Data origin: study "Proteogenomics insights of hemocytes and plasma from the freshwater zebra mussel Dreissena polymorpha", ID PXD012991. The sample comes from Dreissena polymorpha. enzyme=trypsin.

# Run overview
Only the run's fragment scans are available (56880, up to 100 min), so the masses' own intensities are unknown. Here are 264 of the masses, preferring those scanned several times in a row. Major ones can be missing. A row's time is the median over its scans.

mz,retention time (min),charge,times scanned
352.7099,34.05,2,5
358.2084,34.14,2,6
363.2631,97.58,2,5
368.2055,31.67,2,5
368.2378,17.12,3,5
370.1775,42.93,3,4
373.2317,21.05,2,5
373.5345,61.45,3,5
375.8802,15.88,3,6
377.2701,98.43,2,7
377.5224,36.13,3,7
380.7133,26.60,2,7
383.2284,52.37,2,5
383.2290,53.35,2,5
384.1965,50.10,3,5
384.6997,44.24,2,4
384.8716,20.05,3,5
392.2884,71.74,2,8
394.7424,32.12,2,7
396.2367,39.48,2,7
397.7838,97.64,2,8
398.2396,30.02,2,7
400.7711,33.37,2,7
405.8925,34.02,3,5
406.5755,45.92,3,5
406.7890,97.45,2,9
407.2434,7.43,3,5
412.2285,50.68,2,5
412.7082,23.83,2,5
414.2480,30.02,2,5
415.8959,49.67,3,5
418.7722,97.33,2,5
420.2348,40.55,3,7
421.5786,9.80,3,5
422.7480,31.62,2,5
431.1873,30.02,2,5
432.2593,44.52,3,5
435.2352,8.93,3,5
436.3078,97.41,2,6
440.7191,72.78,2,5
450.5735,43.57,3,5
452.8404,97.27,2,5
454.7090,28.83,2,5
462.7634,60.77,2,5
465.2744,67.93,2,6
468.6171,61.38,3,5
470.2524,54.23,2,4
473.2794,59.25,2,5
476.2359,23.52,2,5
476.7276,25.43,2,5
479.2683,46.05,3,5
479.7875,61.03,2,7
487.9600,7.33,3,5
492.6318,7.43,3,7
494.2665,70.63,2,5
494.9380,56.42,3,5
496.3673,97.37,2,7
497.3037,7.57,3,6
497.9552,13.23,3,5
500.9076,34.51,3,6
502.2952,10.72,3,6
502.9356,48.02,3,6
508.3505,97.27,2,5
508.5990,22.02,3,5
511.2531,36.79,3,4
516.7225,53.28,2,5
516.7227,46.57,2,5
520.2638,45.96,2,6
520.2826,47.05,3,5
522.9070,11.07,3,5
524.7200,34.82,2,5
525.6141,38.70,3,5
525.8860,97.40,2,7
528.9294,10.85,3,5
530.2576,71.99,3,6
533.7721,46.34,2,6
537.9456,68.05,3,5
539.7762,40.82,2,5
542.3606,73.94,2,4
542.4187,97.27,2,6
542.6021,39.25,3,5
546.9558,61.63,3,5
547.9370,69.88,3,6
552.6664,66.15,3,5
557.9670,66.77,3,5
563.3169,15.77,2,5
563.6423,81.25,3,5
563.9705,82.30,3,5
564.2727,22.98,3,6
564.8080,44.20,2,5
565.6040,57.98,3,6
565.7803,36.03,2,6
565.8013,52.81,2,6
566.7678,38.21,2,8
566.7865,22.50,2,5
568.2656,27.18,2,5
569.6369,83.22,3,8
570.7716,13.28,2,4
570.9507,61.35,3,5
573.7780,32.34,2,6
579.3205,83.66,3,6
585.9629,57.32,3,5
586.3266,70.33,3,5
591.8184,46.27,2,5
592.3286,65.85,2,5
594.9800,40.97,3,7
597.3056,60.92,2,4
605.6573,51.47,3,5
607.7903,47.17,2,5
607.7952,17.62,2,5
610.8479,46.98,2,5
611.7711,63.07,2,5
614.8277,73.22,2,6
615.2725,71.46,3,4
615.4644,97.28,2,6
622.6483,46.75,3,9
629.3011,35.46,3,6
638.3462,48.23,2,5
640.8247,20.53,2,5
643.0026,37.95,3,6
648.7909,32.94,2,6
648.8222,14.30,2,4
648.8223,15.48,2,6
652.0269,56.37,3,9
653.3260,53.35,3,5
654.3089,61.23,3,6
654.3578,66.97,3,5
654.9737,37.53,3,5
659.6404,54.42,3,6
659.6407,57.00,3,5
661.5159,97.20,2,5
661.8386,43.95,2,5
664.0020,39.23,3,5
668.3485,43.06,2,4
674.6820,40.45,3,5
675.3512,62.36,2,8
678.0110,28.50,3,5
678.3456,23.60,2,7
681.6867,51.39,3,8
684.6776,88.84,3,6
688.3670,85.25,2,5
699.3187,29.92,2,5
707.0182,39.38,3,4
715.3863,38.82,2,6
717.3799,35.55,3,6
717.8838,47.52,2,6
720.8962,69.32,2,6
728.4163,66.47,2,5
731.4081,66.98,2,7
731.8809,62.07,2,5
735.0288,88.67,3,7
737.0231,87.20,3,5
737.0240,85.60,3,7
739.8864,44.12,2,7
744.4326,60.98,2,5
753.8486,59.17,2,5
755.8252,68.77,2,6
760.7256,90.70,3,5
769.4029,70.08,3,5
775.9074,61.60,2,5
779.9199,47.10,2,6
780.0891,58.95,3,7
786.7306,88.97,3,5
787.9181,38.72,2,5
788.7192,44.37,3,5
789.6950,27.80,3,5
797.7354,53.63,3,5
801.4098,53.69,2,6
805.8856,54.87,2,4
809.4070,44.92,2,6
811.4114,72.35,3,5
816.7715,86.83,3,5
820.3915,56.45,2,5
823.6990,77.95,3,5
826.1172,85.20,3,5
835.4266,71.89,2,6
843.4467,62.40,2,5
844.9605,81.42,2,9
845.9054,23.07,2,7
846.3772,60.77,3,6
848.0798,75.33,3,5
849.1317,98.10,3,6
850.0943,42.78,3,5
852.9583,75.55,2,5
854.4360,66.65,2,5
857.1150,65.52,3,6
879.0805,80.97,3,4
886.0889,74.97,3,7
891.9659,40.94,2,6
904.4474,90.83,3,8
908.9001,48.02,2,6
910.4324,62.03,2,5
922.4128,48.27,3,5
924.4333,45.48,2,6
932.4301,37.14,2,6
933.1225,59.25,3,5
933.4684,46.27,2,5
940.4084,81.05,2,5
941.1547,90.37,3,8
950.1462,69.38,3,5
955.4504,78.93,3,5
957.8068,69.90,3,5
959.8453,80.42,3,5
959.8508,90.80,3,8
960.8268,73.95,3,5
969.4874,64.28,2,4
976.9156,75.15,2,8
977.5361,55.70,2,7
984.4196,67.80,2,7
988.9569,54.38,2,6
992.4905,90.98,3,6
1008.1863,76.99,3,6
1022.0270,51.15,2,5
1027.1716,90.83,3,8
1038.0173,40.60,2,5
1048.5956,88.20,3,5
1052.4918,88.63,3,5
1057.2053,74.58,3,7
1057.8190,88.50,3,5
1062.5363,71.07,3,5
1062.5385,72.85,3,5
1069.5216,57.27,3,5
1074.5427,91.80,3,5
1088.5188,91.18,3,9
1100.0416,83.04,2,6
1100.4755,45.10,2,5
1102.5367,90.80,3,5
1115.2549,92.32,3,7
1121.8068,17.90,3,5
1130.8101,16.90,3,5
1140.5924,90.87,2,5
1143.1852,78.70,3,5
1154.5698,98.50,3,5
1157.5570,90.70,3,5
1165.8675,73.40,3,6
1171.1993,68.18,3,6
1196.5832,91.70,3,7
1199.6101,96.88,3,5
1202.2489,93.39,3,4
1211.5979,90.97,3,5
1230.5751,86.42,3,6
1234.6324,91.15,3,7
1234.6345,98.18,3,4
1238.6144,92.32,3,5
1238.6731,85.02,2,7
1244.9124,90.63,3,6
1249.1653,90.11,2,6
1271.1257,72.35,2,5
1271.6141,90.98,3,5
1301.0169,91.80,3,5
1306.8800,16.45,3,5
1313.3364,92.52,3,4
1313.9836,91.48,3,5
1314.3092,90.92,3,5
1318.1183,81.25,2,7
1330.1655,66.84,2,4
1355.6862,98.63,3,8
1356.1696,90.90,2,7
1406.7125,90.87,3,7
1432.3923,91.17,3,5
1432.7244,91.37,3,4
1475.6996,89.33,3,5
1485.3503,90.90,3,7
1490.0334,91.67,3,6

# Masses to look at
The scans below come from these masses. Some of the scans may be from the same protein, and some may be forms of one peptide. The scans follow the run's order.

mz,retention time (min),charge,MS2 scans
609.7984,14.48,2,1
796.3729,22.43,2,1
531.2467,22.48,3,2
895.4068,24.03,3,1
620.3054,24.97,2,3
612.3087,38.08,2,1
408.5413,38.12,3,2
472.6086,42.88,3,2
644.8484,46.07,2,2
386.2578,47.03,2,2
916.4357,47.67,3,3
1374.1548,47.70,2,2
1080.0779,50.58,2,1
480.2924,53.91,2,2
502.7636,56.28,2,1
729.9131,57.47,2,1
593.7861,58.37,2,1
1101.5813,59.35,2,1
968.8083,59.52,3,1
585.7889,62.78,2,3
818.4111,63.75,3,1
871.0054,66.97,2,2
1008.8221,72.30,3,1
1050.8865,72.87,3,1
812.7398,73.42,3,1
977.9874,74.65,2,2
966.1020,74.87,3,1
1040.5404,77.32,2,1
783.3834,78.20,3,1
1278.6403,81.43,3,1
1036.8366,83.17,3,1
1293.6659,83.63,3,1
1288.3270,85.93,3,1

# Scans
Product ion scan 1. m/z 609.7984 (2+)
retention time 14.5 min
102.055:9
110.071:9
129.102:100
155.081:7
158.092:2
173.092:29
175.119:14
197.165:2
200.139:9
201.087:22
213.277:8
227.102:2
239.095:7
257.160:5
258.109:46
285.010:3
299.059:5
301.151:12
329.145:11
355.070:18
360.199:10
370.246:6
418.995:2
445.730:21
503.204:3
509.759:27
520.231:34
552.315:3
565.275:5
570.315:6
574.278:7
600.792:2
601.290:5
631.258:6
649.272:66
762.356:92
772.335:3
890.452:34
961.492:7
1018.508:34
Ions assigned: 102.06 is Imm-E, 158.09 is y1-NH3, 173.09 is a2, 175.12 is y1, 200.14 is internal AK, 201.09 is b2, 257.16 is internal GAK, 258.11 is b3, 301.15 is a4, 329.15 is b4, 360.20 is y4, 370.25 is internal GAKL, 445.73 is y8²⁺, 503.20 is y5-NH3, 509.76 is y10²⁺, 520.23 is y5, 552.32 is b6-H2O, 565.28 is y11-H2O²⁺, 574.28 is y11²⁺, 600.79 is parent-H2O²⁺, 601.29 is parent-NH3²⁺, 631.26 is y6-H2O, 649.27 is y6, 762.36 is y7, 890.45 is y8, 961.49 is y9, 1018.51 is y10
Plausible peptides:
1) AEGAKLEC[+57.0215]GGAR [firm, 99%]
From: Omega-crystallin (DPMN_143512, A0A9D4GGH5)

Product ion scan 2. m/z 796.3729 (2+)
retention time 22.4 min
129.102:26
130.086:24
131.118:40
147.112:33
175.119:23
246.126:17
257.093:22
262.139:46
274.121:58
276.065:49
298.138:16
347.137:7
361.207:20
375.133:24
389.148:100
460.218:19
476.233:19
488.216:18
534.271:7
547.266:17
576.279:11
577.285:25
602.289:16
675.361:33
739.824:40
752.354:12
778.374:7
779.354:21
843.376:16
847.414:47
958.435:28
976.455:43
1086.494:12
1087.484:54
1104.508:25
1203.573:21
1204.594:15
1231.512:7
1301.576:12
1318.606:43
Ions assigned: 129.10 is y1-H2O, 130.09 is y1-NH3, 147.11 is y1, 246.13 is a2, 262.14 is y2, 274.12 is b2, 276.07 is internal C[+57.0215]D, 361.21 is y3, 375.13 is internal C[+57.0215]DV, 389.15 is b3, 460.22 is a4, 476.23 is y4, 488.22 is b4, 547.27 is y5, 602.29 is y11²⁺, 675.36 is y6, 739.82 is y13²⁺, 847.41 is y8, 958.44 is y9-H2O, 976.46 is y9, 1086.49 is y10-H2O, 1087.48 is y10-NH3, 1104.51 is y10, 1203.57 is y11, 1231.51 is b11, 1301.58 is y12-NH3, 1318.61 is y12
Plausible peptides:
1) IC[+57.0215]DVQEGDKADVDK [good, 90%]
From: Omega-crystallin (DPMN_143512, A0A9D4GGH5)

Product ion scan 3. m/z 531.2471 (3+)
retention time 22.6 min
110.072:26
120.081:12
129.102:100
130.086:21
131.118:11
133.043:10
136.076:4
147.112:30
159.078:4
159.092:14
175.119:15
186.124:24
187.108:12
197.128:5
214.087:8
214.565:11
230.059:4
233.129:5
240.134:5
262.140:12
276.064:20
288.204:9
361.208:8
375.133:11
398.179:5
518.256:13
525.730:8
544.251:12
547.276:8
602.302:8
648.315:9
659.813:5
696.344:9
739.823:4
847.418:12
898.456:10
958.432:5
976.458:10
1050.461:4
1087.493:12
The same neutral mass as scan 2, at another charge and at about the same time. Shared peaks include that scan's y1, y2, y3, y5, y8, y9, y11²⁺ and y13²⁺.
Ions assigned: 129.10 is y1-H2O, 130.09 is y1-NH3, 133.04 is Imm-C(cam), 147.11 is y1, 262.14 is y2, 361.21 is y3, 375.13 is internal C[+57.0215]DV, 544.25 is y10-NH3²⁺, 547.28 is y5, 602.30 is y11²⁺, 659.81 is y12²⁺, 739.82 is y13²⁺, 847.42 is y8, 958.43 is y9-H2O, 976.46 is y9, 1087.49 is y10-NH3
Plausible peptides:
1) IC[+57.0215]DVQEGDKADVDK [firm, 99%]
From: Omega-crystallin (DPMN_143512, A0A9D4GGH5)

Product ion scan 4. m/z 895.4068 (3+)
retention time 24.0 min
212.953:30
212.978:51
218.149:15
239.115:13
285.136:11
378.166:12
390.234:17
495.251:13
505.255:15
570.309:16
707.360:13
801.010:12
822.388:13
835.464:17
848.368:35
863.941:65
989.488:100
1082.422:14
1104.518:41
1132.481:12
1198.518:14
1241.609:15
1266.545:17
Ions assigned: 218.15 is y2, 239.12 is internal TH, 285.14 is internal HF, 390.23 is y4, 495.25 is y10²⁺, 505.26 is y5, 570.31 is b5, 707.36 is b6, 822.39 is b7, 848.37 is b15²⁺, 989.49 is y10, 1104.52 is y11, 1266.55 is b11
Plausible peptides:
1) AITHFHDEEGEGEKDPNTATDATAK [good, 90%]
From: EF-hand domain-containing protein (DPMN_088475, A0A9D4KVX7)

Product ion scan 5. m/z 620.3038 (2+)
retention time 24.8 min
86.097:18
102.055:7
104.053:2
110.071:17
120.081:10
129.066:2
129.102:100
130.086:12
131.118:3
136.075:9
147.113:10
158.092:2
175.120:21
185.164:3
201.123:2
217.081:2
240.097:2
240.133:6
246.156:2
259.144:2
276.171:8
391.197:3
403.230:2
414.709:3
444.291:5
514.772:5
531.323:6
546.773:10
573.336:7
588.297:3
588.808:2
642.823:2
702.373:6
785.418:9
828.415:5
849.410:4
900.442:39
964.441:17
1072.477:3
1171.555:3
Ions assigned: 102.06 is Imm-E, 104.05 is Imm-M, 120.08 is Imm-F, 158.09 is y1-NH3, 175.12 is y1, 246.16 is y2, 259.14 is b2-NH3, 276.17 is b2, 391.20 is b3, 444.29 is y4, 514.77 is y9-CH4SO²⁺, 546.77 is y9²⁺, 573.34 is y5, 702.37 is y6, 785.42 is y7-CH4SO, 849.41 is y7, 900.44 is y8-CH4SO, 964.44 is y8
Plausible peptides:
1) FKDM[+15.9949]EEVVAR [firm, 99%]
From: Omega-crystallin (DPMN_143512, A0A9D4GGH5)

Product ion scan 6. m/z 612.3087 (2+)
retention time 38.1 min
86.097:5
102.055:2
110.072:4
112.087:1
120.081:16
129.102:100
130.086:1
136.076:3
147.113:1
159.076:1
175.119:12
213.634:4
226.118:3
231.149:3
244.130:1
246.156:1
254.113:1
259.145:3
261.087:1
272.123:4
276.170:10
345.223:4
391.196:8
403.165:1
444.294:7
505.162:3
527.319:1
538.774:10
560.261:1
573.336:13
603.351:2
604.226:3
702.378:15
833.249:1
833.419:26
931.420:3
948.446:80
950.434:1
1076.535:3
Relative to scan 5, the neutral mass is about 15.99 Da lighter. The peaks in common include scan 5's b2, b3, y1, y2, y4, y5 and y6. Shifted by that mass, divided by the ion's charge: that scan's y7 to 833.42, y8 to 948.45, y9²⁺ to 538.77.
Ions assigned: 102.06 is Imm-E, 112.09 is Imm-R-NH3, 120.08 is Imm-F, 175.12 is y1, 244.13 is internal KD, 246.16 is y2, 259.15 is b2-NH3, 276.17 is b2, 345.22 is y3, 391.20 is b3, 444.29 is y4, 505.16 is internal DMEE, 538.77 is y9²⁺, 573.34 is y5, 702.38 is y6, 833.42 is y7, 931.42 is y8-NH3, 948.45 is y8, 1076.54 is y9
Plausible peptides:
1) FKDMEEVVAR [firm, 99%]
From: Omega-crystallin (DPMN_143512, A0A9D4GGH5)

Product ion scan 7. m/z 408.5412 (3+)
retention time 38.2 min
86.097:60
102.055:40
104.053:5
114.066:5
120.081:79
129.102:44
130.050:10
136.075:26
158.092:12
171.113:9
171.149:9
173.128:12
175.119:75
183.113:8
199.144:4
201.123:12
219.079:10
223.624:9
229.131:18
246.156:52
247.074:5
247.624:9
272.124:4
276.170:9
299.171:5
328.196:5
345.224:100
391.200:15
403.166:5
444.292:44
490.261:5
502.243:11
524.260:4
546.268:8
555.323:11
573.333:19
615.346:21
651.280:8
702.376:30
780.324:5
Same neutral mass as scan 6, in a different charge state and at about the same time. Recurring here: scan 6's b2, b3, y1, y2, y3, y4, y5 and y6.
Ions assigned: 102.06 is Imm-E, 104.05 is Imm-M, 120.08 is Imm-F, 158.09 is y1-NH3, 171.11 is internal VA, 171.15 is internal VV-CO, 175.12 is y1, 199.14 is internal VV, 219.08 is internal DM-CO, 229.13 is y2-NH3, 246.16 is y2, 247.07 is internal DM, 276.17 is b2, 328.20 is y3-NH3, 345.22 is y3, 391.20 is b3, 444.29 is y4, 555.32 is y5-H2O, 573.33 is y5, 651.28 is b5, 702.38 is y6, 780.32 is b6
Plausible peptides:
1) FKDMEEVVAR [firm, 98%]
From: Omega-crystallin (DPMN_143512, A0A9D4GGH5)

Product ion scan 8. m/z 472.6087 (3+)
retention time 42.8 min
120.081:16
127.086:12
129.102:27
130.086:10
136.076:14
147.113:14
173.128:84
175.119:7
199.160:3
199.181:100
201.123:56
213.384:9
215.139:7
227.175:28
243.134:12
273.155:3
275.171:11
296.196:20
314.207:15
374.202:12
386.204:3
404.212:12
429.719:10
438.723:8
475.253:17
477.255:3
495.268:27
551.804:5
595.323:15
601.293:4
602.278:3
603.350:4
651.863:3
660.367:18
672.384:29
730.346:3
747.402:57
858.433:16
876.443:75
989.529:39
Ions assigned: 129.10 is y1-H2O, 130.09 is y1-NH3, 147.11 is y1, 199.18 is a2, 201.12 is y2-NH3, 215.14 is internal IE-CO, 227.18 is b2, 243.13 is internal IE, 273.16 is internal SGK, 275.17 is y3, 296.20 is b3-H2O, 314.21 is b3, 374.20 is y8²⁺, 386.20 is y4-H2O, 404.21 is y4, 429.72 is y9-H2O²⁺, 438.72 is y9²⁺, 475.25 is y5, 495.27 is y10²⁺, 551.80 is y11²⁺, 595.32 is y12²⁺, 603.35 is y6, 651.86 is y13²⁺, 660.37 is y7, 747.40 is y8, 858.43 is y9-H2O, 876.44 is y9, 989.53 is y10
Plausible peptides:
1) ILSLIESGKAEGAK [firm, 99%]
From: Omega-crystallin (DPMN_143512, A0A9D4GGH5)

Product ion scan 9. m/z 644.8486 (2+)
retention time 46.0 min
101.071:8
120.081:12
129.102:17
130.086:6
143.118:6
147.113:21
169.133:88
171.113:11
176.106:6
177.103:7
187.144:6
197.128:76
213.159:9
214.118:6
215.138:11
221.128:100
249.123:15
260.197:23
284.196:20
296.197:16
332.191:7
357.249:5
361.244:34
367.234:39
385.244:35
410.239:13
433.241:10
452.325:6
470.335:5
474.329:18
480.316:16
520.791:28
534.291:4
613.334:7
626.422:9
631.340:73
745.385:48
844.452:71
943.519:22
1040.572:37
Ions assigned: 101.07 is Imm-Q, 120.08 is Imm-F, 129.10 is y1-H2O, 130.09 is y1-NH3, 147.11 is y1, 169.13 is internal PV-CO, 197.13 is internal PV, 214.12 is internal VN, 221.13 is a2, 249.12 is b2, 296.20 is internal PVV, 332.19 is y3, 410.24 is internal PVVN, 433.24 is y4, 520.79 is y10²⁺, 534.29 is y5, 613.33 is y6-H2O, 631.34 is y6, 745.39 is y7, 844.45 is y8, 943.52 is y9, 1040.57 is y10
Plausible peptides:
1) TFPVVNPTTGQK [firm, 99%]
From: Omega-crystallin (DPMN_143512, A0A9D4GGH5)

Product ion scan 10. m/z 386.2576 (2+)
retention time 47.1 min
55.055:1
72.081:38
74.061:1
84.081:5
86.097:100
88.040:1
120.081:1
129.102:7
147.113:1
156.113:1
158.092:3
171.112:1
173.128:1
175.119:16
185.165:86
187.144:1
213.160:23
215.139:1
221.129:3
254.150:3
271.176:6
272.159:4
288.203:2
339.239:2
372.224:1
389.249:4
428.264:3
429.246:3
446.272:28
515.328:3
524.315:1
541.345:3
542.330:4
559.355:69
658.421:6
Ions assigned: 72.08 is Imm-V, 74.06 is Imm-T, 86.10 is Imm-L/I, 158.09 is y1-NH3, 171.11 is internal LG, 175.12 is y1, 185.17 is a2, 187.14 is internal TI-CO, 213.16 is b2, 215.14 is internal TI, 254.15 is internal LGT-H2O, 271.18 is y2-NH3, 272.16 is internal LGT, 288.20 is y2, 372.22 is y3-NH3, 389.25 is y3, 428.26 is y4-H2O, 429.25 is y4-NH3, 446.27 is y4, 541.35 is y5-H2O, 542.33 is y5-NH3, 559.36 is y5, 658.42 is y6
Plausible peptides:
1) LVLGTIR [firm, 98%]
From: Omega-crystallin (DPMN_143512, A0A9D4GGH5)

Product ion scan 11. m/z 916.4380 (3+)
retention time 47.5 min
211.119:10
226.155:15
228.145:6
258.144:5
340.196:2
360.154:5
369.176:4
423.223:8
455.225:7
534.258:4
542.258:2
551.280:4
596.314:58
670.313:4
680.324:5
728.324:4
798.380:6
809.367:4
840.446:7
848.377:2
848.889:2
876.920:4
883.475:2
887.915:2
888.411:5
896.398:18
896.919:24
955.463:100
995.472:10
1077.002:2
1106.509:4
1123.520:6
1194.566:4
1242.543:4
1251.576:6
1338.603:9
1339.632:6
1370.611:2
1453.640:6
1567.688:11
Ions assigned: 211.12 is b2-NH3, 226.16 is internal PK, 228.15 is b2, 258.14 is y2-H2O, 340.20 is internal PKN, 360.15 is internal DPF, 369.18 is internal PVGD, 423.22 is y3, 455.23 is internal DPKN, 534.26 is y4-NH3, 542.26 is internal PKNDS, 551.28 is y4, 596.31 is b6, 680.32 is y5, 809.37 is y6, 876.92 is b17²⁺, 887.92 is y16-H2O²⁺, 888.41 is y16-NH3²⁺, 896.40 is y7, 896.92 is y16²⁺, 955.46 is b9, 995.47 is y8, 1106.51 is y9-NH3, 1123.52 is y9, 1194.57 is y10, 1251.58 is y11, 1338.60 is y12, 1453.64 is y13, 1567.69 is y14
Plausible peptides:
1) ARPVGDPFDPKNDSGAQVSEEQFEK [firm, 99%]
From: Omega-crystallin (DPMN_143512, A0A9D4GGH5)

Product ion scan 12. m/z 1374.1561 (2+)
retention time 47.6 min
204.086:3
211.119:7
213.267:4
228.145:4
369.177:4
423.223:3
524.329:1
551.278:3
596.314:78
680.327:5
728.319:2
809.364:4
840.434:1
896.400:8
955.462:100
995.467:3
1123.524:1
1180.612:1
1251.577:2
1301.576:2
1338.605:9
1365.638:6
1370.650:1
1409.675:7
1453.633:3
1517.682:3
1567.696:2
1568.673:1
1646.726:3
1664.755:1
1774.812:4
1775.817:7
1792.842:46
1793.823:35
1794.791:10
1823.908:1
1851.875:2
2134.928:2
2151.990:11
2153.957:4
The same neutral mass as scan 11, at another charge and at about the same time. Shared peaks include that scan's y6, y7, y8, y9, y11, y12, y13 and y14.
Ions assigned: 211.12 is b2-NH3, 228.15 is b2, 369.18 is internal PVGD, 423.22 is y3, 551.28 is y4, 596.31 is b6, 680.33 is y5, 809.36 is y6, 840.43 is b8, 896.40 is y7, 955.46 is b9, 995.47 is y8, 1123.52 is y9, 1180.61 is b11, 1251.58 is y11, 1338.61 is y12, 1365.64 is parent-NH3²⁺, 1409.68 is b13, 1453.63 is y13, 1567.70 is y14, 1774.81 is y16-H2O, 1775.82 is y16-NH3, 1792.84 is y16, 1823.91 is a18, 1851.88 is b18, 2134.93 is y19-NH3, 2151.99 is y19
Plausible peptides:
1) ARPVGDPFDPKNDSGAQVSEEQFEK [firm, 99%]
From: Omega-crystallin (DPMN_143512, A0A9D4GGH5)

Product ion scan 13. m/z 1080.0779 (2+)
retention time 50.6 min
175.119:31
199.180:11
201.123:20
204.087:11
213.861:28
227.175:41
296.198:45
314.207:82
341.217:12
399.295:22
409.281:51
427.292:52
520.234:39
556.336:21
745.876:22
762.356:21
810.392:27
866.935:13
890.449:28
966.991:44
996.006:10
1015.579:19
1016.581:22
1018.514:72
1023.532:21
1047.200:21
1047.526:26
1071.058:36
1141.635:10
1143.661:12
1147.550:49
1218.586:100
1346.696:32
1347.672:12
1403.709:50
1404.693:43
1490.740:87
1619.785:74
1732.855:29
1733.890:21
Relative to scan 8, the neutral mass is about 743.34 Da heavier. Shared peaks include scan 8's b2 and b3. Moved by the same mass: scan 8's y1 to 890.45 (y8 here), y3 to 1018.51 (y10 here), y4 to 1147.55 (y11 here), y5 to 1218.59 (y12 here), y6 to 1346.70 (y13 here).
Ions assigned: 175.12 is y1, 199.18 is a2, 201.12 is internal LS, 227.18 is b2, 296.20 is b3-H2O, 314.21 is b3, 399.30 is a4, 409.28 is b4-H2O, 427.29 is b4, 520.23 is y5, 745.88 is y15²⁺, 762.36 is y7, 810.39 is y16²⁺, 866.94 is y17²⁺, 890.45 is y8, 966.99 is y19²⁺, 1018.51 is y10, 1023.53 is y20²⁺, 1071.06 is parent-H2O²⁺, 1141.64 is b11, 1147.55 is y11, 1218.59 is y12, 1346.70 is y13, 1403.71 is y14, 1490.74 is y15, 1619.79 is y16, 1732.86 is y17
Plausible peptides:
1) ILSLIESGKAEGAKLEC[+57.0215]GGAR [firm, 99%]
From: Omega-crystallin (DPMN_143512, A0A9D4GGH5)

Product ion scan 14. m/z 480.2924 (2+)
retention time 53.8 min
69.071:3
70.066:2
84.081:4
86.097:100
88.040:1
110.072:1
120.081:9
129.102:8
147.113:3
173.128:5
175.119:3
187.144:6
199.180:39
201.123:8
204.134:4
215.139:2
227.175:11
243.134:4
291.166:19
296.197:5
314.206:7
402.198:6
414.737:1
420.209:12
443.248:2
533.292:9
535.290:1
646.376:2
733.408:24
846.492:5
Against scan 8, this peptide measures about 456.23 Da lighter. Recurring here: that scan's b2, b3 and y1. Shifted by that mass: that scan's y7 to 204.13 (y2 here), y8 to 291.17 (y3 here), y9 to 420.21 (y4 here), y10 to 533.29 (y5 here).
Ions assigned: 84.08 is Imm-K-NH3, 86.10 is Imm-L/I, 129.10 is y1-H2O, 147.11 is y1, 173.13 is internal LS-CO, 199.18 is a2, 201.12 is internal LS, 204.13 is y2, 215.14 is internal IE-CO, 227.18 is b2, 243.13 is internal IE, 291.17 is y3, 296.20 is b3-H2O, 314.21 is b3, 402.20 is y4-H2O, 420.21 is y4, 443.25 is internal SLIE, 533.29 is y5, 646.38 is y6, 733.41 is y7, 846.49 is y8
Plausible peptides:
1) ILSLIESGK [firm, 99%]
From: Omega-crystallin (DPMN_143512, A0A9D4GGH5)

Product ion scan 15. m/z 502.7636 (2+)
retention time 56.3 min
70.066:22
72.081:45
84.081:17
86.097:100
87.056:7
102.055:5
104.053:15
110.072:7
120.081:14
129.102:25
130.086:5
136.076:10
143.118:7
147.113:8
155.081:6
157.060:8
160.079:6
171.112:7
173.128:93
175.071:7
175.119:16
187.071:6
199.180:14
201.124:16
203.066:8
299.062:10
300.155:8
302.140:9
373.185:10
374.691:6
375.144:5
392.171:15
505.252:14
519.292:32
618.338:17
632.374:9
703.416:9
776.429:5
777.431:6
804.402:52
Ions assigned: 86.10 is Imm-L/I, 102.06 is Imm-E, 143.12 is internal IG-CO, 171.11 is internal IG, 173.13 is a2, 175.12 is y1, 187.07 is internal GE, 201.12 is b2, 300.16 is internal IGE, 375.14 is y3-NH3, 392.17 is y3, 505.25 is y4, 618.34 is y5, 804.40 is y7
Plausible peptides:
1) SIGELLGC[+57.0215]R [firm, 99%]
From: Peptidase metallopeptidase domain-containing protein (DPMN_011036, A0A9D4RZL8)

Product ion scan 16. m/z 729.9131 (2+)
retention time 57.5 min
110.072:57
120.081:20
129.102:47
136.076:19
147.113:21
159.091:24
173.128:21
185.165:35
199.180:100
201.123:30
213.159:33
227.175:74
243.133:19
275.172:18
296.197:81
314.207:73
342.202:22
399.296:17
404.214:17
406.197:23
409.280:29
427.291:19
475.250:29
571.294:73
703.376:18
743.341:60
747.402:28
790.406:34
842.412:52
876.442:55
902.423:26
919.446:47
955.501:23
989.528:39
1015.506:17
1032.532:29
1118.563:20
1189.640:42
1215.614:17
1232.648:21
Relative to scan 8, the neutral mass is about 43.01 Da heavier. The peaks in common include that scan's b2, b3, y1, y3, y4 and y5. Shifted by that mass: that scan's y7 to 703.38, y8 to 790.41, y9 to 919.45, y10 to 1032.53.
Ions assigned: 129.10 is y1-H2O, 147.11 is y1, 199.18 is a2, 201.12 is y2-NH3, 227.18 is b2, 243.13 is internal IE, 275.17 is y3, 296.20 is b3-H2O, 314.21 is b3, 399.30 is a4, 404.21 is y4, 409.28 is b4-H2O, 427.29 is b4, 475.25 is y5, 703.38 is y7, 790.41 is y8, 902.42 is y9-NH3, 919.45 is y9, 1015.51 is y10-NH3, 1032.53 is y10, 1215.61 is y12-NH3, 1232.65 is y12
Plausible peptides:
1) ILSLIESGK[+43.0058]AEGAK [good, 90%]
From: Omega-crystallin (DPMN_143512, A0A9D4GGH5)

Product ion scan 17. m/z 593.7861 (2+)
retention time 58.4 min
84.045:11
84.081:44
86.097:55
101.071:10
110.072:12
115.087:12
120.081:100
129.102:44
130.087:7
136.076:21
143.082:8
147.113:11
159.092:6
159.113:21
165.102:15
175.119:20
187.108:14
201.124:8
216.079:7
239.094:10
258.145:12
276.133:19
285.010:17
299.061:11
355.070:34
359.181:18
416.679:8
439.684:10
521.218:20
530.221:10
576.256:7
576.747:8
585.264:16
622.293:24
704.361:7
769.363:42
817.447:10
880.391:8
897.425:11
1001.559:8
Ions assigned: 84.05 is Imm-Q-NH3, 101.07 is Imm-Q, 115.09 is a2, 120.08 is Imm-F, 143.08 is b2, 159.09 is Imm-W, 175.12 is y1, 359.18 is y2-H2O, 622.29 is b6, 769.36 is y6, 880.39 is y7-NH3, 897.43 is y7
Plausible peptides:
1) AAFQFGSTW[+15.9949]R [fair, 70%]
2) something else [speculative, 30%]
From: Omega-crystallin (DPMN_143512, A0A9D4GGH5), if the peptide is right

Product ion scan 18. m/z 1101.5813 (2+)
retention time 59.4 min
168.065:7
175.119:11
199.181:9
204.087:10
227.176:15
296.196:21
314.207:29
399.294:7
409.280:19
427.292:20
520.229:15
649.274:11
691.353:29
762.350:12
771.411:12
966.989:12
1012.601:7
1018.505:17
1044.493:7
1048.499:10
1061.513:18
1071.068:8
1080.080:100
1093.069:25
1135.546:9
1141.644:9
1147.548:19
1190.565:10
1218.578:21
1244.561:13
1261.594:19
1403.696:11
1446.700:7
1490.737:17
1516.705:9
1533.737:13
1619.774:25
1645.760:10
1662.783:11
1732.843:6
Compared with scan 13, this peptide measures about 43.01 Da heavier. Recurring here: scan 13's b2, b3, b4, b11, y1, y5 and y7. Moved by the same mass: scan 13's y10 to 1061.51, y11 to 1190.57, y12 to 1261.59, y14 to 1446.70, y15 to 1533.74.
Ions assigned: 175.12 is y1, 199.18 is a2, 227.18 is b2, 296.20 is b3-H2O, 314.21 is b3, 399.29 is a4, 409.28 is b4-H2O, 427.29 is b4, 520.23 is y5, 649.27 is y6, 762.35 is y7, 1012.60 is b10, 1044.49 is y10-NH3, 1061.51 is y10, 1093.07 is parent-NH3²⁺, 1141.64 is b11, 1190.57 is y11, 1244.56 is y12-NH3, 1261.59 is y12, 1446.70 is y14, 1516.71 is y15-NH3, 1533.74 is y15, 1645.76 is y16-NH3, 1662.78 is y16
Plausible peptides:
1) ILSLIESGKAEGAK[+43.0058]LEC[+57.0215]GGAR [good, 90%]
From: Omega-crystallin (DPMN_143512, A0A9D4GGH5)

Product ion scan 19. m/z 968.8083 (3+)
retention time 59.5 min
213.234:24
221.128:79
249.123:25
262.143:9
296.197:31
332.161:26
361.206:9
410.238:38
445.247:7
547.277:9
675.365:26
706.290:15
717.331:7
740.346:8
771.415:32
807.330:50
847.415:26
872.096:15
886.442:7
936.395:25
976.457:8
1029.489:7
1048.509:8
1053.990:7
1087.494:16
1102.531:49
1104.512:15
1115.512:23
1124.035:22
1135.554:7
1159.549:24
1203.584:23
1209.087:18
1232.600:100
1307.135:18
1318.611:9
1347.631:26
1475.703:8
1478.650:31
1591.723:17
Ions assigned: -
Plausible peptides: no confident match

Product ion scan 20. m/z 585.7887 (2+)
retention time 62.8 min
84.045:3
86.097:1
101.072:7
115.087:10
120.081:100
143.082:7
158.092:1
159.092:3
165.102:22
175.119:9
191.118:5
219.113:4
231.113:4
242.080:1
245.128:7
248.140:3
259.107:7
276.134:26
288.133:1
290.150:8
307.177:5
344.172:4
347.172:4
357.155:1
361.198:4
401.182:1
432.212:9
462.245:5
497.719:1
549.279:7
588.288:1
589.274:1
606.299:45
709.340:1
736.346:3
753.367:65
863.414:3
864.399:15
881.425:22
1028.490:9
Ions assigned: 84.05 is Imm-Q-NH3, 101.07 is Imm-Q, 115.09 is a2, 120.08 is Imm-F, 143.08 is b2, 158.09 is y1-NH3, 159.09 is Imm-W, 175.12 is y1, 191.12 is internal AF-CO, 219.11 is internal AF, 248.14 is internal FQ-CO, 276.13 is internal FQ, 288.13 is internal TW, 290.15 is b3, 344.17 is y2-NH3, 347.17 is internal AFQ, 361.20 is y2, 401.18 is b4-NH3, 432.21 is y7-H2O²⁺, 462.25 is y3, 549.28 is y4, 588.29 is y5-H2O, 589.27 is y5-NH3, 606.30 is y5, 736.35 is y6-NH3, 753.37 is y6, 863.41 is y7-H2O, 864.40 is y7-NH3, 881.43 is y7, 1028.49 is y8
Plausible peptides:
1) AAFQFGSTWR [firm, 99%]
From: Omega-crystallin (DPMN_143512, A0A9D4GGH5)

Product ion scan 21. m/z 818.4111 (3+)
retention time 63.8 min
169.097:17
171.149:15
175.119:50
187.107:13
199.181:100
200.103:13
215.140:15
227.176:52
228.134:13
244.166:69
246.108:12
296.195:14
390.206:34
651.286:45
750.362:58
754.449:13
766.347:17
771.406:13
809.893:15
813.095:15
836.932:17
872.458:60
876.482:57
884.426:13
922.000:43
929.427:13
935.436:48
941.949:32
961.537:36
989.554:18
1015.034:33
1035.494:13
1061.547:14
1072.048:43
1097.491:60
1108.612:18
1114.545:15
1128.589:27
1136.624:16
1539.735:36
Ions assigned: 171.15 is a2, 175.12 is y1, 390.21 is y4, 651.29 is y6, 750.36 is y7, 935.44 is y9, 961.54 is b9, 1108.61 is b10, 1539.74 is y14-CH4SO
Plausible peptides:
1) VVELAHQALFFNM[+15.9949]GQVC[+57.0215]TAGSR at M+2 [good, 85%]
2) something else [speculative, 15%]
From: Omega-crystallin (DPMN_143512, A0A9D4GGH5)

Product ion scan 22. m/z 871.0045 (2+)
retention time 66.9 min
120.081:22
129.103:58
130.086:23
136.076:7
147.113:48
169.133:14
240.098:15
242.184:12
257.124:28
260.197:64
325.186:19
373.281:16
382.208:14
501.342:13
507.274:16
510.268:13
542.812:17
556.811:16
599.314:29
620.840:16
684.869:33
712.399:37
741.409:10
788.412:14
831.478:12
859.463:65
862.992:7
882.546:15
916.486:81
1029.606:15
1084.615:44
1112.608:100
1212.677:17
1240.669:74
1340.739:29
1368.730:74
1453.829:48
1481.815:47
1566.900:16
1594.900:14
Ions assigned: 120.08 is Imm-F, 129.10 is y1-H2O, 130.09 is y1-NH3, 147.11 is y1, 242.18 is y2-H2O, 257.12 is internal QQ, 260.20 is y2, 325.19 is internal PVQ, 373.28 is y3, 382.21 is internal GPVQ, 501.34 is y4, 507.27 is b9²⁺, 556.81 is b10²⁺, 599.31 is b5, 620.84 is b11²⁺, 684.87 is b12²⁺, 712.40 is b6, 741.41 is b13²⁺, 831.48 is a7, 859.46 is b7, 882.55 is y8, 916.49 is b8, 1029.61 is y9, 1084.62 is a10, 1112.61 is b10, 1212.68 is a11, 1240.67 is b11, 1340.74 is a12, 1368.73 is b12, 1481.82 is b13, 1566.90 is a14, 1594.90 is b14
Plausible peptides:
1) IAREEIFGPVQQIIK [firm, 99%]
From: Omega-crystallin (DPMN_143512, A0A9D4GGH5)

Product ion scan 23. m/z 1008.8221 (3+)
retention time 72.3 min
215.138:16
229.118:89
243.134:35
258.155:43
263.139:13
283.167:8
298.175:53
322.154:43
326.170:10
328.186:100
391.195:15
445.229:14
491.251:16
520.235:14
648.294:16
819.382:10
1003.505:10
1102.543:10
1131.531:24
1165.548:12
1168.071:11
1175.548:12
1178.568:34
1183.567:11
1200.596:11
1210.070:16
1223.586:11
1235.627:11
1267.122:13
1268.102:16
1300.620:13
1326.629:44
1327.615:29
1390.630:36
Ions assigned: 215.14 is internal TL, 229.12 is b2, 243.13 is internal LE, 258.16 is y2-CH4SO, 263.14 is internal VY, 322.15 is y2, 328.19 is b3, 491.25 is b4, 1131.53 is y19²⁺, 1326.63 is y11-CH4SO, 1390.63 is y11
Plausible peptides:
1) DIVYIASLETLDN[+0.9840]GKPYKDSYTVDM[+15.9949]R at M+1 [tentative, 60%]
2) something else [tentative, 40%]
From: Omega-crystallin (DPMN_143512, A0A9D4GGH5), if the peptide is right

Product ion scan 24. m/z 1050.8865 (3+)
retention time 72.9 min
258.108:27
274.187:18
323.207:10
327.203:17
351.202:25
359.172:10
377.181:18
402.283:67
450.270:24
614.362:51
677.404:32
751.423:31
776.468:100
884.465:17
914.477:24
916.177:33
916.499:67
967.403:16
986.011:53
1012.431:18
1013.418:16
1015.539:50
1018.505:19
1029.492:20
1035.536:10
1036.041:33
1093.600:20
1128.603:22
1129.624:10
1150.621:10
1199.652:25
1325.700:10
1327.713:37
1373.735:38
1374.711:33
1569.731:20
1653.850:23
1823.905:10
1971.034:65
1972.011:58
Ions assigned: 258.11 is b3, 327.20 is internal VNI, 351.20 is internal PPGV, 402.28 is y3, 450.27 is internal PPGVV, 614.36 is y5, 751.42 is y6, 914.48 is y7, 986.01 is y19²⁺, 1015.54 is y8, 1035.54 is y20²⁺, 1128.60 is y9, 1199.65 is y10, 1327.71 is y12, 1373.74 is y27²⁺, 1653.85 is y16, 1823.91 is b19, 1971.03 is y19
Plausible peptides:
1) EAGFPPGVVNIVPGYGPTAGAAITYHPDVRK [good, 90%]
From: Omega-crystallin (DPMN_143512, A0A9D4GGH5)

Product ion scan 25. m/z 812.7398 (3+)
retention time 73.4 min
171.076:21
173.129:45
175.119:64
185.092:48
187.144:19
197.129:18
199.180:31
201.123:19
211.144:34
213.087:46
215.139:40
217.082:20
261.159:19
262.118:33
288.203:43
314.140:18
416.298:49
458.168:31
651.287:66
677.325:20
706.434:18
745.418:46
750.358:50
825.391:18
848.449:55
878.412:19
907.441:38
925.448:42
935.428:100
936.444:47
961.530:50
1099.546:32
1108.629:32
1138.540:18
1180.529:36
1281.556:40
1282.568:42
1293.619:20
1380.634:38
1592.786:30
Ions assigned: 175.12 is y1, 651.29 is y6, 750.36 is y7, 848.45 is b8, 878.41 is y8, 935.43 is y9, 961.53 is b9, 1108.63 is b10, 1180.53 is y11
Plausible peptides:
1) VVELAHQALFFNMGQVC[+57.0215]TAGSR at M+1 [good, 90%]
From: Omega-crystallin (DPMN_143512, A0A9D4GGH5)

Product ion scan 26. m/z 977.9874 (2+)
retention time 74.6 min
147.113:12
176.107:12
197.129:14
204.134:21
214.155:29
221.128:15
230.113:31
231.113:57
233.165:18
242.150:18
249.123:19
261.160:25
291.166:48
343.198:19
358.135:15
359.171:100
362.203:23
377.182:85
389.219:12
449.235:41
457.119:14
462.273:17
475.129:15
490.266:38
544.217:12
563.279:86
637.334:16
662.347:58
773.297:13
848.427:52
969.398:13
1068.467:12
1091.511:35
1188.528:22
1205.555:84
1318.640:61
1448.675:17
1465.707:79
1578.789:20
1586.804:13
Ions assigned: 147.11 is y1, 204.13 is y2, 214.16 is internal QI-CO, 221.13 is a2, 230.11 is internal TQ, 231.11 is b2-H2O, 233.17 is internal IF-CO, 242.15 is internal QI, 249.12 is b2, 261.16 is internal IF, 291.17 is y3, 343.20 is internal TQI, 358.14 is internal NNE, 359.17 is b3-H2O, 362.20 is y4, 377.18 is b3, 389.22 is internal QIF, 449.24 is y5, 462.27 is a4, 490.27 is b4, 544.22 is internal NNEW, 563.28 is y6, 637.33 is b5, 662.35 is y7, 848.43 is y8, 1091.51 is y10, 1188.53 is y11-NH3, 1205.56 is y11, 1318.64 is y12, 1448.68 is y13-NH3, 1465.71 is y13, 1578.79 is y14
Plausible peptides:
1) FTQIFINNEWVNSASGK [firm, 99%]
From: Omega-crystallin (DPMN_143512, A0A9D4GGH5)

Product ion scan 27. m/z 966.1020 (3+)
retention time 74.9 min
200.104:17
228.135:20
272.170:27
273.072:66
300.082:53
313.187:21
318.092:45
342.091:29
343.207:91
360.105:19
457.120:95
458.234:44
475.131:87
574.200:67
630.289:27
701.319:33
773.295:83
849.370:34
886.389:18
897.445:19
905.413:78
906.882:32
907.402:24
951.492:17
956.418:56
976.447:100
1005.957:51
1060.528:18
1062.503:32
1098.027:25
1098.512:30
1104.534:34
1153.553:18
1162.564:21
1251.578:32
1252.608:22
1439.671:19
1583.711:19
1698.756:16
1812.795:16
Ions assigned: 849.37 is b8, 886.39 is b16²⁺, 897.45 is y8, 1062.50 is b11
Plausible peptides:
1) ANDTNYGLAAAC[+57.0215]FTK[+58.0055]DLDTANTFTSR [speculative, 30%]
2) something else [fair, 70%]
From: Omega-crystallin (DPMN_143512, A0A9D4GGH5), if the peptide is right

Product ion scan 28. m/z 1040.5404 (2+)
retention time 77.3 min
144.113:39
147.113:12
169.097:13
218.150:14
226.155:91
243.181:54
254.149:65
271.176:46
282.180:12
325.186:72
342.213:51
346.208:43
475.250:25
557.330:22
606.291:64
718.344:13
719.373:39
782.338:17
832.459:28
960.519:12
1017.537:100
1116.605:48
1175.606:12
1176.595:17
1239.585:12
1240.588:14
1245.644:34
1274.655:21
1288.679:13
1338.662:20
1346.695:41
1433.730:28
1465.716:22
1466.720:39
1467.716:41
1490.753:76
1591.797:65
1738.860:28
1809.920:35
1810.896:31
Ions assigned: 144.11 is a1, 147.11 is y1, 218.15 is y2, 243.18 is a2, 254.15 is b2-NH3, 271.18 is b2, 325.19 is b3-NH3, 342.21 is b3, 346.21 is y4, 475.25 is y5, 606.29 is y6, 719.37 is y7, 832.46 is y8, 960.52 is y9, 1017.54 is y10, 1116.61 is y11, 1245.64 is y12, 1346.70 is y13, 1433.73 is y14, 1490.75 is y15, 1591.80 is y16, 1738.86 is y17
Plausible peptides:
1) K[+43.0058]VAFTGSTEVGQLIMEGAAK [tentative, 55%]
2) [+43.0058]-KVAFTGSTEVGQLIMEGAAK [speculative, 30%]
From: Omega-crystallin (DPMN_143512, A0A9D4GGH5)

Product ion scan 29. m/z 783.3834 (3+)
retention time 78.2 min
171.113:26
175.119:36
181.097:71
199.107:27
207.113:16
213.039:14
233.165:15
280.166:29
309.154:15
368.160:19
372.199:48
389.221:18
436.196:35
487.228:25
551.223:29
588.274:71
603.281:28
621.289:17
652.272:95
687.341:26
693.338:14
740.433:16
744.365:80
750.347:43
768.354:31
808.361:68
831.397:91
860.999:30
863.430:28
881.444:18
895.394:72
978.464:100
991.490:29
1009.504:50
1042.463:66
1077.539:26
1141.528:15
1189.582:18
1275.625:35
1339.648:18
Ions assigned: 171.11 is b2, 175.12 is y1, 181.10 is internal PT-H2O, 199.11 is internal PT, 368.16 is internal GYF, 372.20 is y3-CH4SO, 389.22 is internal FIQ, 436.20 is y3, 487.23 is y4-CH4SO, 551.22 is y4, 588.27 is y5-CH4SO, 603.28 is b6-H2O, 621.29 is b6, 652.27 is y5, 687.34 is y6-CH4SO, 744.37 is y7-CH4SO, 750.35 is b7-H2O, 768.35 is b7, 808.36 is y7, 831.40 is y8-CH4SO, 863.43 is b8-H2O, 881.44 is b8, 895.39 is y8, 978.46 is y9-CH4SO, 991.49 is b9-H2O, 1009.50 is b9, 1042.46 is y9, 1077.54 is y10-CH4SO, 1141.53 is y10, 1189.58 is b11-H2O, 1275.63 is y12-CH4SO
Plausible peptides:
1) LGTEGYFIQPTVFSGVTDNM[+15.9949]R [good, 90%]
From: Omega-crystallin (DPMN_143512, A0A9D4GGH5)

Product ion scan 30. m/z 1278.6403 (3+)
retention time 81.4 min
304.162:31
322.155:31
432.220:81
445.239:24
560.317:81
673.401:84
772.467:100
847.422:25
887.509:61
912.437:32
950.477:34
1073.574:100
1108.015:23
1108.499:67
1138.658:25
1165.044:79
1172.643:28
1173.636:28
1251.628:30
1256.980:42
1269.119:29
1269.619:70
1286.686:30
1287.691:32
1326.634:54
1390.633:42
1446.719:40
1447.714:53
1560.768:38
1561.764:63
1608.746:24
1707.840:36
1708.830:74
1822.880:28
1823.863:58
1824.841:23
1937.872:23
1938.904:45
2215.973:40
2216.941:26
Ions assigned: 322.16 is y2, 1138.66 is b10, 1326.63 is y11-CH4SO, 1390.63 is y11
Plausible peptides:
1) LADLIERDIVYIASLETLDN[+0.9840]GKPYKDSYTVDM[+15.9949]R [tentative, 55%]
2) something else [tentative, 45%]
From: Omega-crystallin (DPMN_143512, A0A9D4GGH5), if the peptide is right

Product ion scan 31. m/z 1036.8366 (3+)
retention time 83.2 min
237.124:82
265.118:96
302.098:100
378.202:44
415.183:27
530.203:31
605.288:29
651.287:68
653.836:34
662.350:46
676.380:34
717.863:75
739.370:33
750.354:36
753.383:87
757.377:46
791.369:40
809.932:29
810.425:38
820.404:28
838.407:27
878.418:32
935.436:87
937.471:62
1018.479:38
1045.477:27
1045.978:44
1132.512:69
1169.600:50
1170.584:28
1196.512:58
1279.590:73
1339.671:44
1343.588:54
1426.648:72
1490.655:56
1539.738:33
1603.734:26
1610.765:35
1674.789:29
Ions assigned: 237.12 is y5-H2O²⁺, 302.10 is b3, 415.18 is b4, 530.20 is b5, 651.29 is y6, 653.84 is b12²⁺, 717.86 is b13²⁺, 739.37 is b7-H2O, 750.35 is y7, 753.38 is b14²⁺, 757.38 is b7, 809.93 is b15²⁺, 878.42 is y8, 935.44 is y9, 1018.48 is y10-CH4SO, 1132.51 is y11-CH4SO, 1169.60 is b11, 1196.51 is y11, 1279.59 is y12-CH4SO, 1343.59 is y12, 1426.65 is y13-CH4SO, 1490.66 is y13, 1539.74 is y14-CH4SO, 1603.73 is y14, 1610.77 is y15-CH4SO, 1674.79 is y15
Plausible peptides:
1) DADLDKVVELAHQALFFNM[+15.9949]GQVC[+57.0215]TAGSR [firm, 99%]
From: Omega-crystallin (DPMN_143512, A0A9D4GGH5)

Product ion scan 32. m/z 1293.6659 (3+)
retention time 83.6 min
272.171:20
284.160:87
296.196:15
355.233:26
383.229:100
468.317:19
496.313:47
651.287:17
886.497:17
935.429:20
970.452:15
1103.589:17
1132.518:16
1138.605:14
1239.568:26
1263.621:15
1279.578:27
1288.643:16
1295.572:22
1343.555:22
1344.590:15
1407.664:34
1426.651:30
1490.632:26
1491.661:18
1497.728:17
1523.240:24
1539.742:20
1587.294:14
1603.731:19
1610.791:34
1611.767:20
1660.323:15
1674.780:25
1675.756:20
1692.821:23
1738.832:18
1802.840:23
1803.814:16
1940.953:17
Against scan 31, the neutral mass is about 770.49 Da heavier. Recurring here: that scan's y6, y9, y13, y14 and y15. Shifted by that mass, divided by the ion's charge: scan 31's b14²⁺ to 1138.61 (b21²⁺ here).
Ions assigned: 284.16 is b3, 296.20 is internal PVV, 355.23 is a4, 383.23 is b4, 468.32 is a5, 496.31 is b5, 651.29 is y6, 886.50 is b8, 935.43 is y9, 970.45 is y17²⁺, 1132.52 is y11-CH4SO, 1138.61 is b21²⁺, 1279.58 is y12-CH4SO, 1426.65 is y13-CH4SO, 1490.63 is y13, 1539.74 is y14-CH4SO, 1603.73 is y14, 1674.78 is y15, 1738.83 is y16-CH4SO, 1802.84 is y16
Plausible peptides:
1) SPVVIFKDADLDKVVELAHQALFFNM[+15.9949]GQVC[+57.0215]TAGSR [good, 90%]
From: Omega-crystallin (DPMN_143512, A0A9D4GGH5)

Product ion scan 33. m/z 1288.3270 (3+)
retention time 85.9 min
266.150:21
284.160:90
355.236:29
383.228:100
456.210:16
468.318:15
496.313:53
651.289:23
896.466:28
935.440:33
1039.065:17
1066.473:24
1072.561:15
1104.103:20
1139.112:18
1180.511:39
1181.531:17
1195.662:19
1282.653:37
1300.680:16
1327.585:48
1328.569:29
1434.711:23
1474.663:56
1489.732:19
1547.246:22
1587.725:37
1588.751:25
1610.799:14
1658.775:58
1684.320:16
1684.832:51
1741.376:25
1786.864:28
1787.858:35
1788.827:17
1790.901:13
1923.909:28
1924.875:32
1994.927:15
Compared with scan 32, the neutral mass is about 16.02 Da lighter. Shared peaks include scan 32's b3, b4, b5, y6 and y9. Moved by the same mass: scan 32's y14 to 1587.73, y15 to 1658.78.
Ions assigned: 266.15 is b3-H2O, 284.16 is b3, 355.24 is a4, 383.23 is b4, 468.32 is a5, 496.31 is b5, 651.29 is y6, 935.44 is y9, 1039.07 is b19²⁺, 1066.47 is y10, 1072.56 is b10, 1180.51 is y11, 1282.65 is parent-NH3³⁺, 1300.68 is b12, 1327.59 is y12, 1474.66 is y13, 1587.73 is y14, 1610.80 is y29²⁺, 1658.78 is y15, 1684.32 is y30²⁺, 1684.83 is y30²⁺ M+1, 1923.91 is y17, 1994.93 is y18
Plausible peptides:
1) SPVVIFKDADLDKVVELAHQALFFNMGQVC[+57.0215]TAGSR [firm, 99%]
From: Omega-crystallin (DPMN_143512, A0A9D4GGH5)

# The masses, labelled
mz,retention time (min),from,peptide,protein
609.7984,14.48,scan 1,AEGAKLEC[+57.0215]GGAR,Omega-crystallin (A0A9D4GGH5)
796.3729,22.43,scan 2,IC[+57.0215]DVQEGDKADVDK,Omega-crystallin (A0A9D4GGH5)
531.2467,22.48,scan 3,IC[+57.0215]DVQEGDKADVDK,Omega-crystallin (A0A9D4GGH5)
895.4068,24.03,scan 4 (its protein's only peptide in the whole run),AITHFHDEEGEGEKDPNTATDATAK,EF-hand domain-containing protein (A0A9D4KVX7) (rests on one peptide)
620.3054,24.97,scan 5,FKDM[+15.9949]EEVVAR,Omega-crystallin (A0A9D4GGH5)
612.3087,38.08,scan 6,FKDMEEVVAR,Omega-crystallin (A0A9D4GGH5)
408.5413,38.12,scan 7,FKDMEEVVAR,Omega-crystallin (A0A9D4GGH5)
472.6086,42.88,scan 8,ILSLIESGKAEGAK,Omega-crystallin (A0A9D4GGH5)
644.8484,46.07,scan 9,TFPVVNPTTGQK,Omega-crystallin (A0A9D4GGH5)
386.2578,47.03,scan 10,LVLGTIR,Omega-crystallin (A0A9D4GGH5)
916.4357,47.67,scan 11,ARPVGDPFDPKNDSGAQVSEEQFEK,Omega-crystallin (A0A9D4GGH5)
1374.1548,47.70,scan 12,ARPVGDPFDPKNDSGAQVSEEQFEK,Omega-crystallin (A0A9D4GGH5)
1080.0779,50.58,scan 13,ILSLIESGKAEGAKLEC[+57.0215]GGAR,Omega-crystallin (A0A9D4GGH5)
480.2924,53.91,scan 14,ILSLIESGK,Omega-crystallin (A0A9D4GGH5)
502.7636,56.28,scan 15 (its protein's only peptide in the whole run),SIGELLGC[+57.0215]R,Peptidase metallopeptidase domain-containing protein (A0A9D4RZL8) (rests on one peptide)
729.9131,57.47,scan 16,ILSLIESGK[+43.0058]AEGAK,Omega-crystallin (A0A9D4GGH5)
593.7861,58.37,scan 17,AAFQFGSTW[+15.9949]R (uncertain),"Omega-crystallin (A0A9D4GGH5), if the peptide is right"
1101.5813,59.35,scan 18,ILSLIESGKAEGAK[+43.0058]LEC[+57.0215]GGAR,Omega-crystallin (A0A9D4GGH5)
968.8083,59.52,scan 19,not assigned,-
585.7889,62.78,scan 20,AAFQFGSTWR,Omega-crystallin (A0A9D4GGH5)
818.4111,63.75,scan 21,VVELAHQALFFNM[+15.9949]GQVC[+57.0215]TAGSR at M+2,Omega-crystallin (A0A9D4GGH5)
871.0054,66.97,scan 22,IAREEIFGPVQQIIK,Omega-crystallin (A0A9D4GGH5)
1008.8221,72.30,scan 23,DIVYIASLETLDN[+0.9840]GKPYKDSYTVDM[+15.9949]R at M+1 (uncertain),"Omega-crystallin (A0A9D4GGH5), if the peptide is right"
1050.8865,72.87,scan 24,EAGFPPGVVNIVPGYGPTAGAAITYHPDVRK,Omega-crystallin (A0A9D4GGH5)
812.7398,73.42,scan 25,VVELAHQALFFNMGQVC[+57.0215]TAGSR at M+1,Omega-crystallin (A0A9D4GGH5)
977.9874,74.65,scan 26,FTQIFINNEWVNSASGK,Omega-crystallin (A0A9D4GGH5)
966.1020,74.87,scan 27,ANDTNYGLAAAC[+57.0215]FTK[+58.0055]DLDTANTFTSR (only a guess),"Omega-crystallin (A0A9D4GGH5), if the peptide is right"
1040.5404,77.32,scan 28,K[+43.0058]VAFTGSTEVGQLIMEGAAK (site uncertain),Omega-crystallin (A0A9D4GGH5)
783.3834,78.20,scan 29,LGTEGYFIQPTVFSGVTDNM[+15.9949]R,Omega-crystallin (A0A9D4GGH5)
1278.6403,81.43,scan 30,LADLIERDIVYIASLETLDN[+0.9840]GKPYKDSYTVDM[+15.9949]R (uncertain),"Omega-crystallin (A0A9D4GGH5), if the peptide is right"
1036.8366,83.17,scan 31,DADLDKVVELAHQALFFNM[+15.9949]GQVC[+57.0215]TAGSR,Omega-crystallin (A0A9D4GGH5)
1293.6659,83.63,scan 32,SPVVIFKDADLDKVVELAHQALFFNM[+15.9949]GQVC[+57.0215]TAGSR,Omega-crystallin (A0A9D4GGH5)
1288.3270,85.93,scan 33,SPVVIFKDADLDKVVELAHQALFFNMGQVC[+57.0215]TAGSR,Omega-crystallin (A0A9D4GGH5)

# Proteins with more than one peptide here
- Scans 1, 2, 3, 5, 6, 7, 8, 9, 10, 11, 12, 13, 14, 16, 18, 20, 21, 22, 24, 25, 26, 28, 29, 31, 32 and 33: 18 peptides of Omega-crystallin (DPMN_143512, A0A9D4GGH5). These scans cover residues 15-57, 64-73, 120-126, 206-255, 269-303 and 324-415 of its 495 residues. Scans 17, 23, 27 and 30 may belong here too.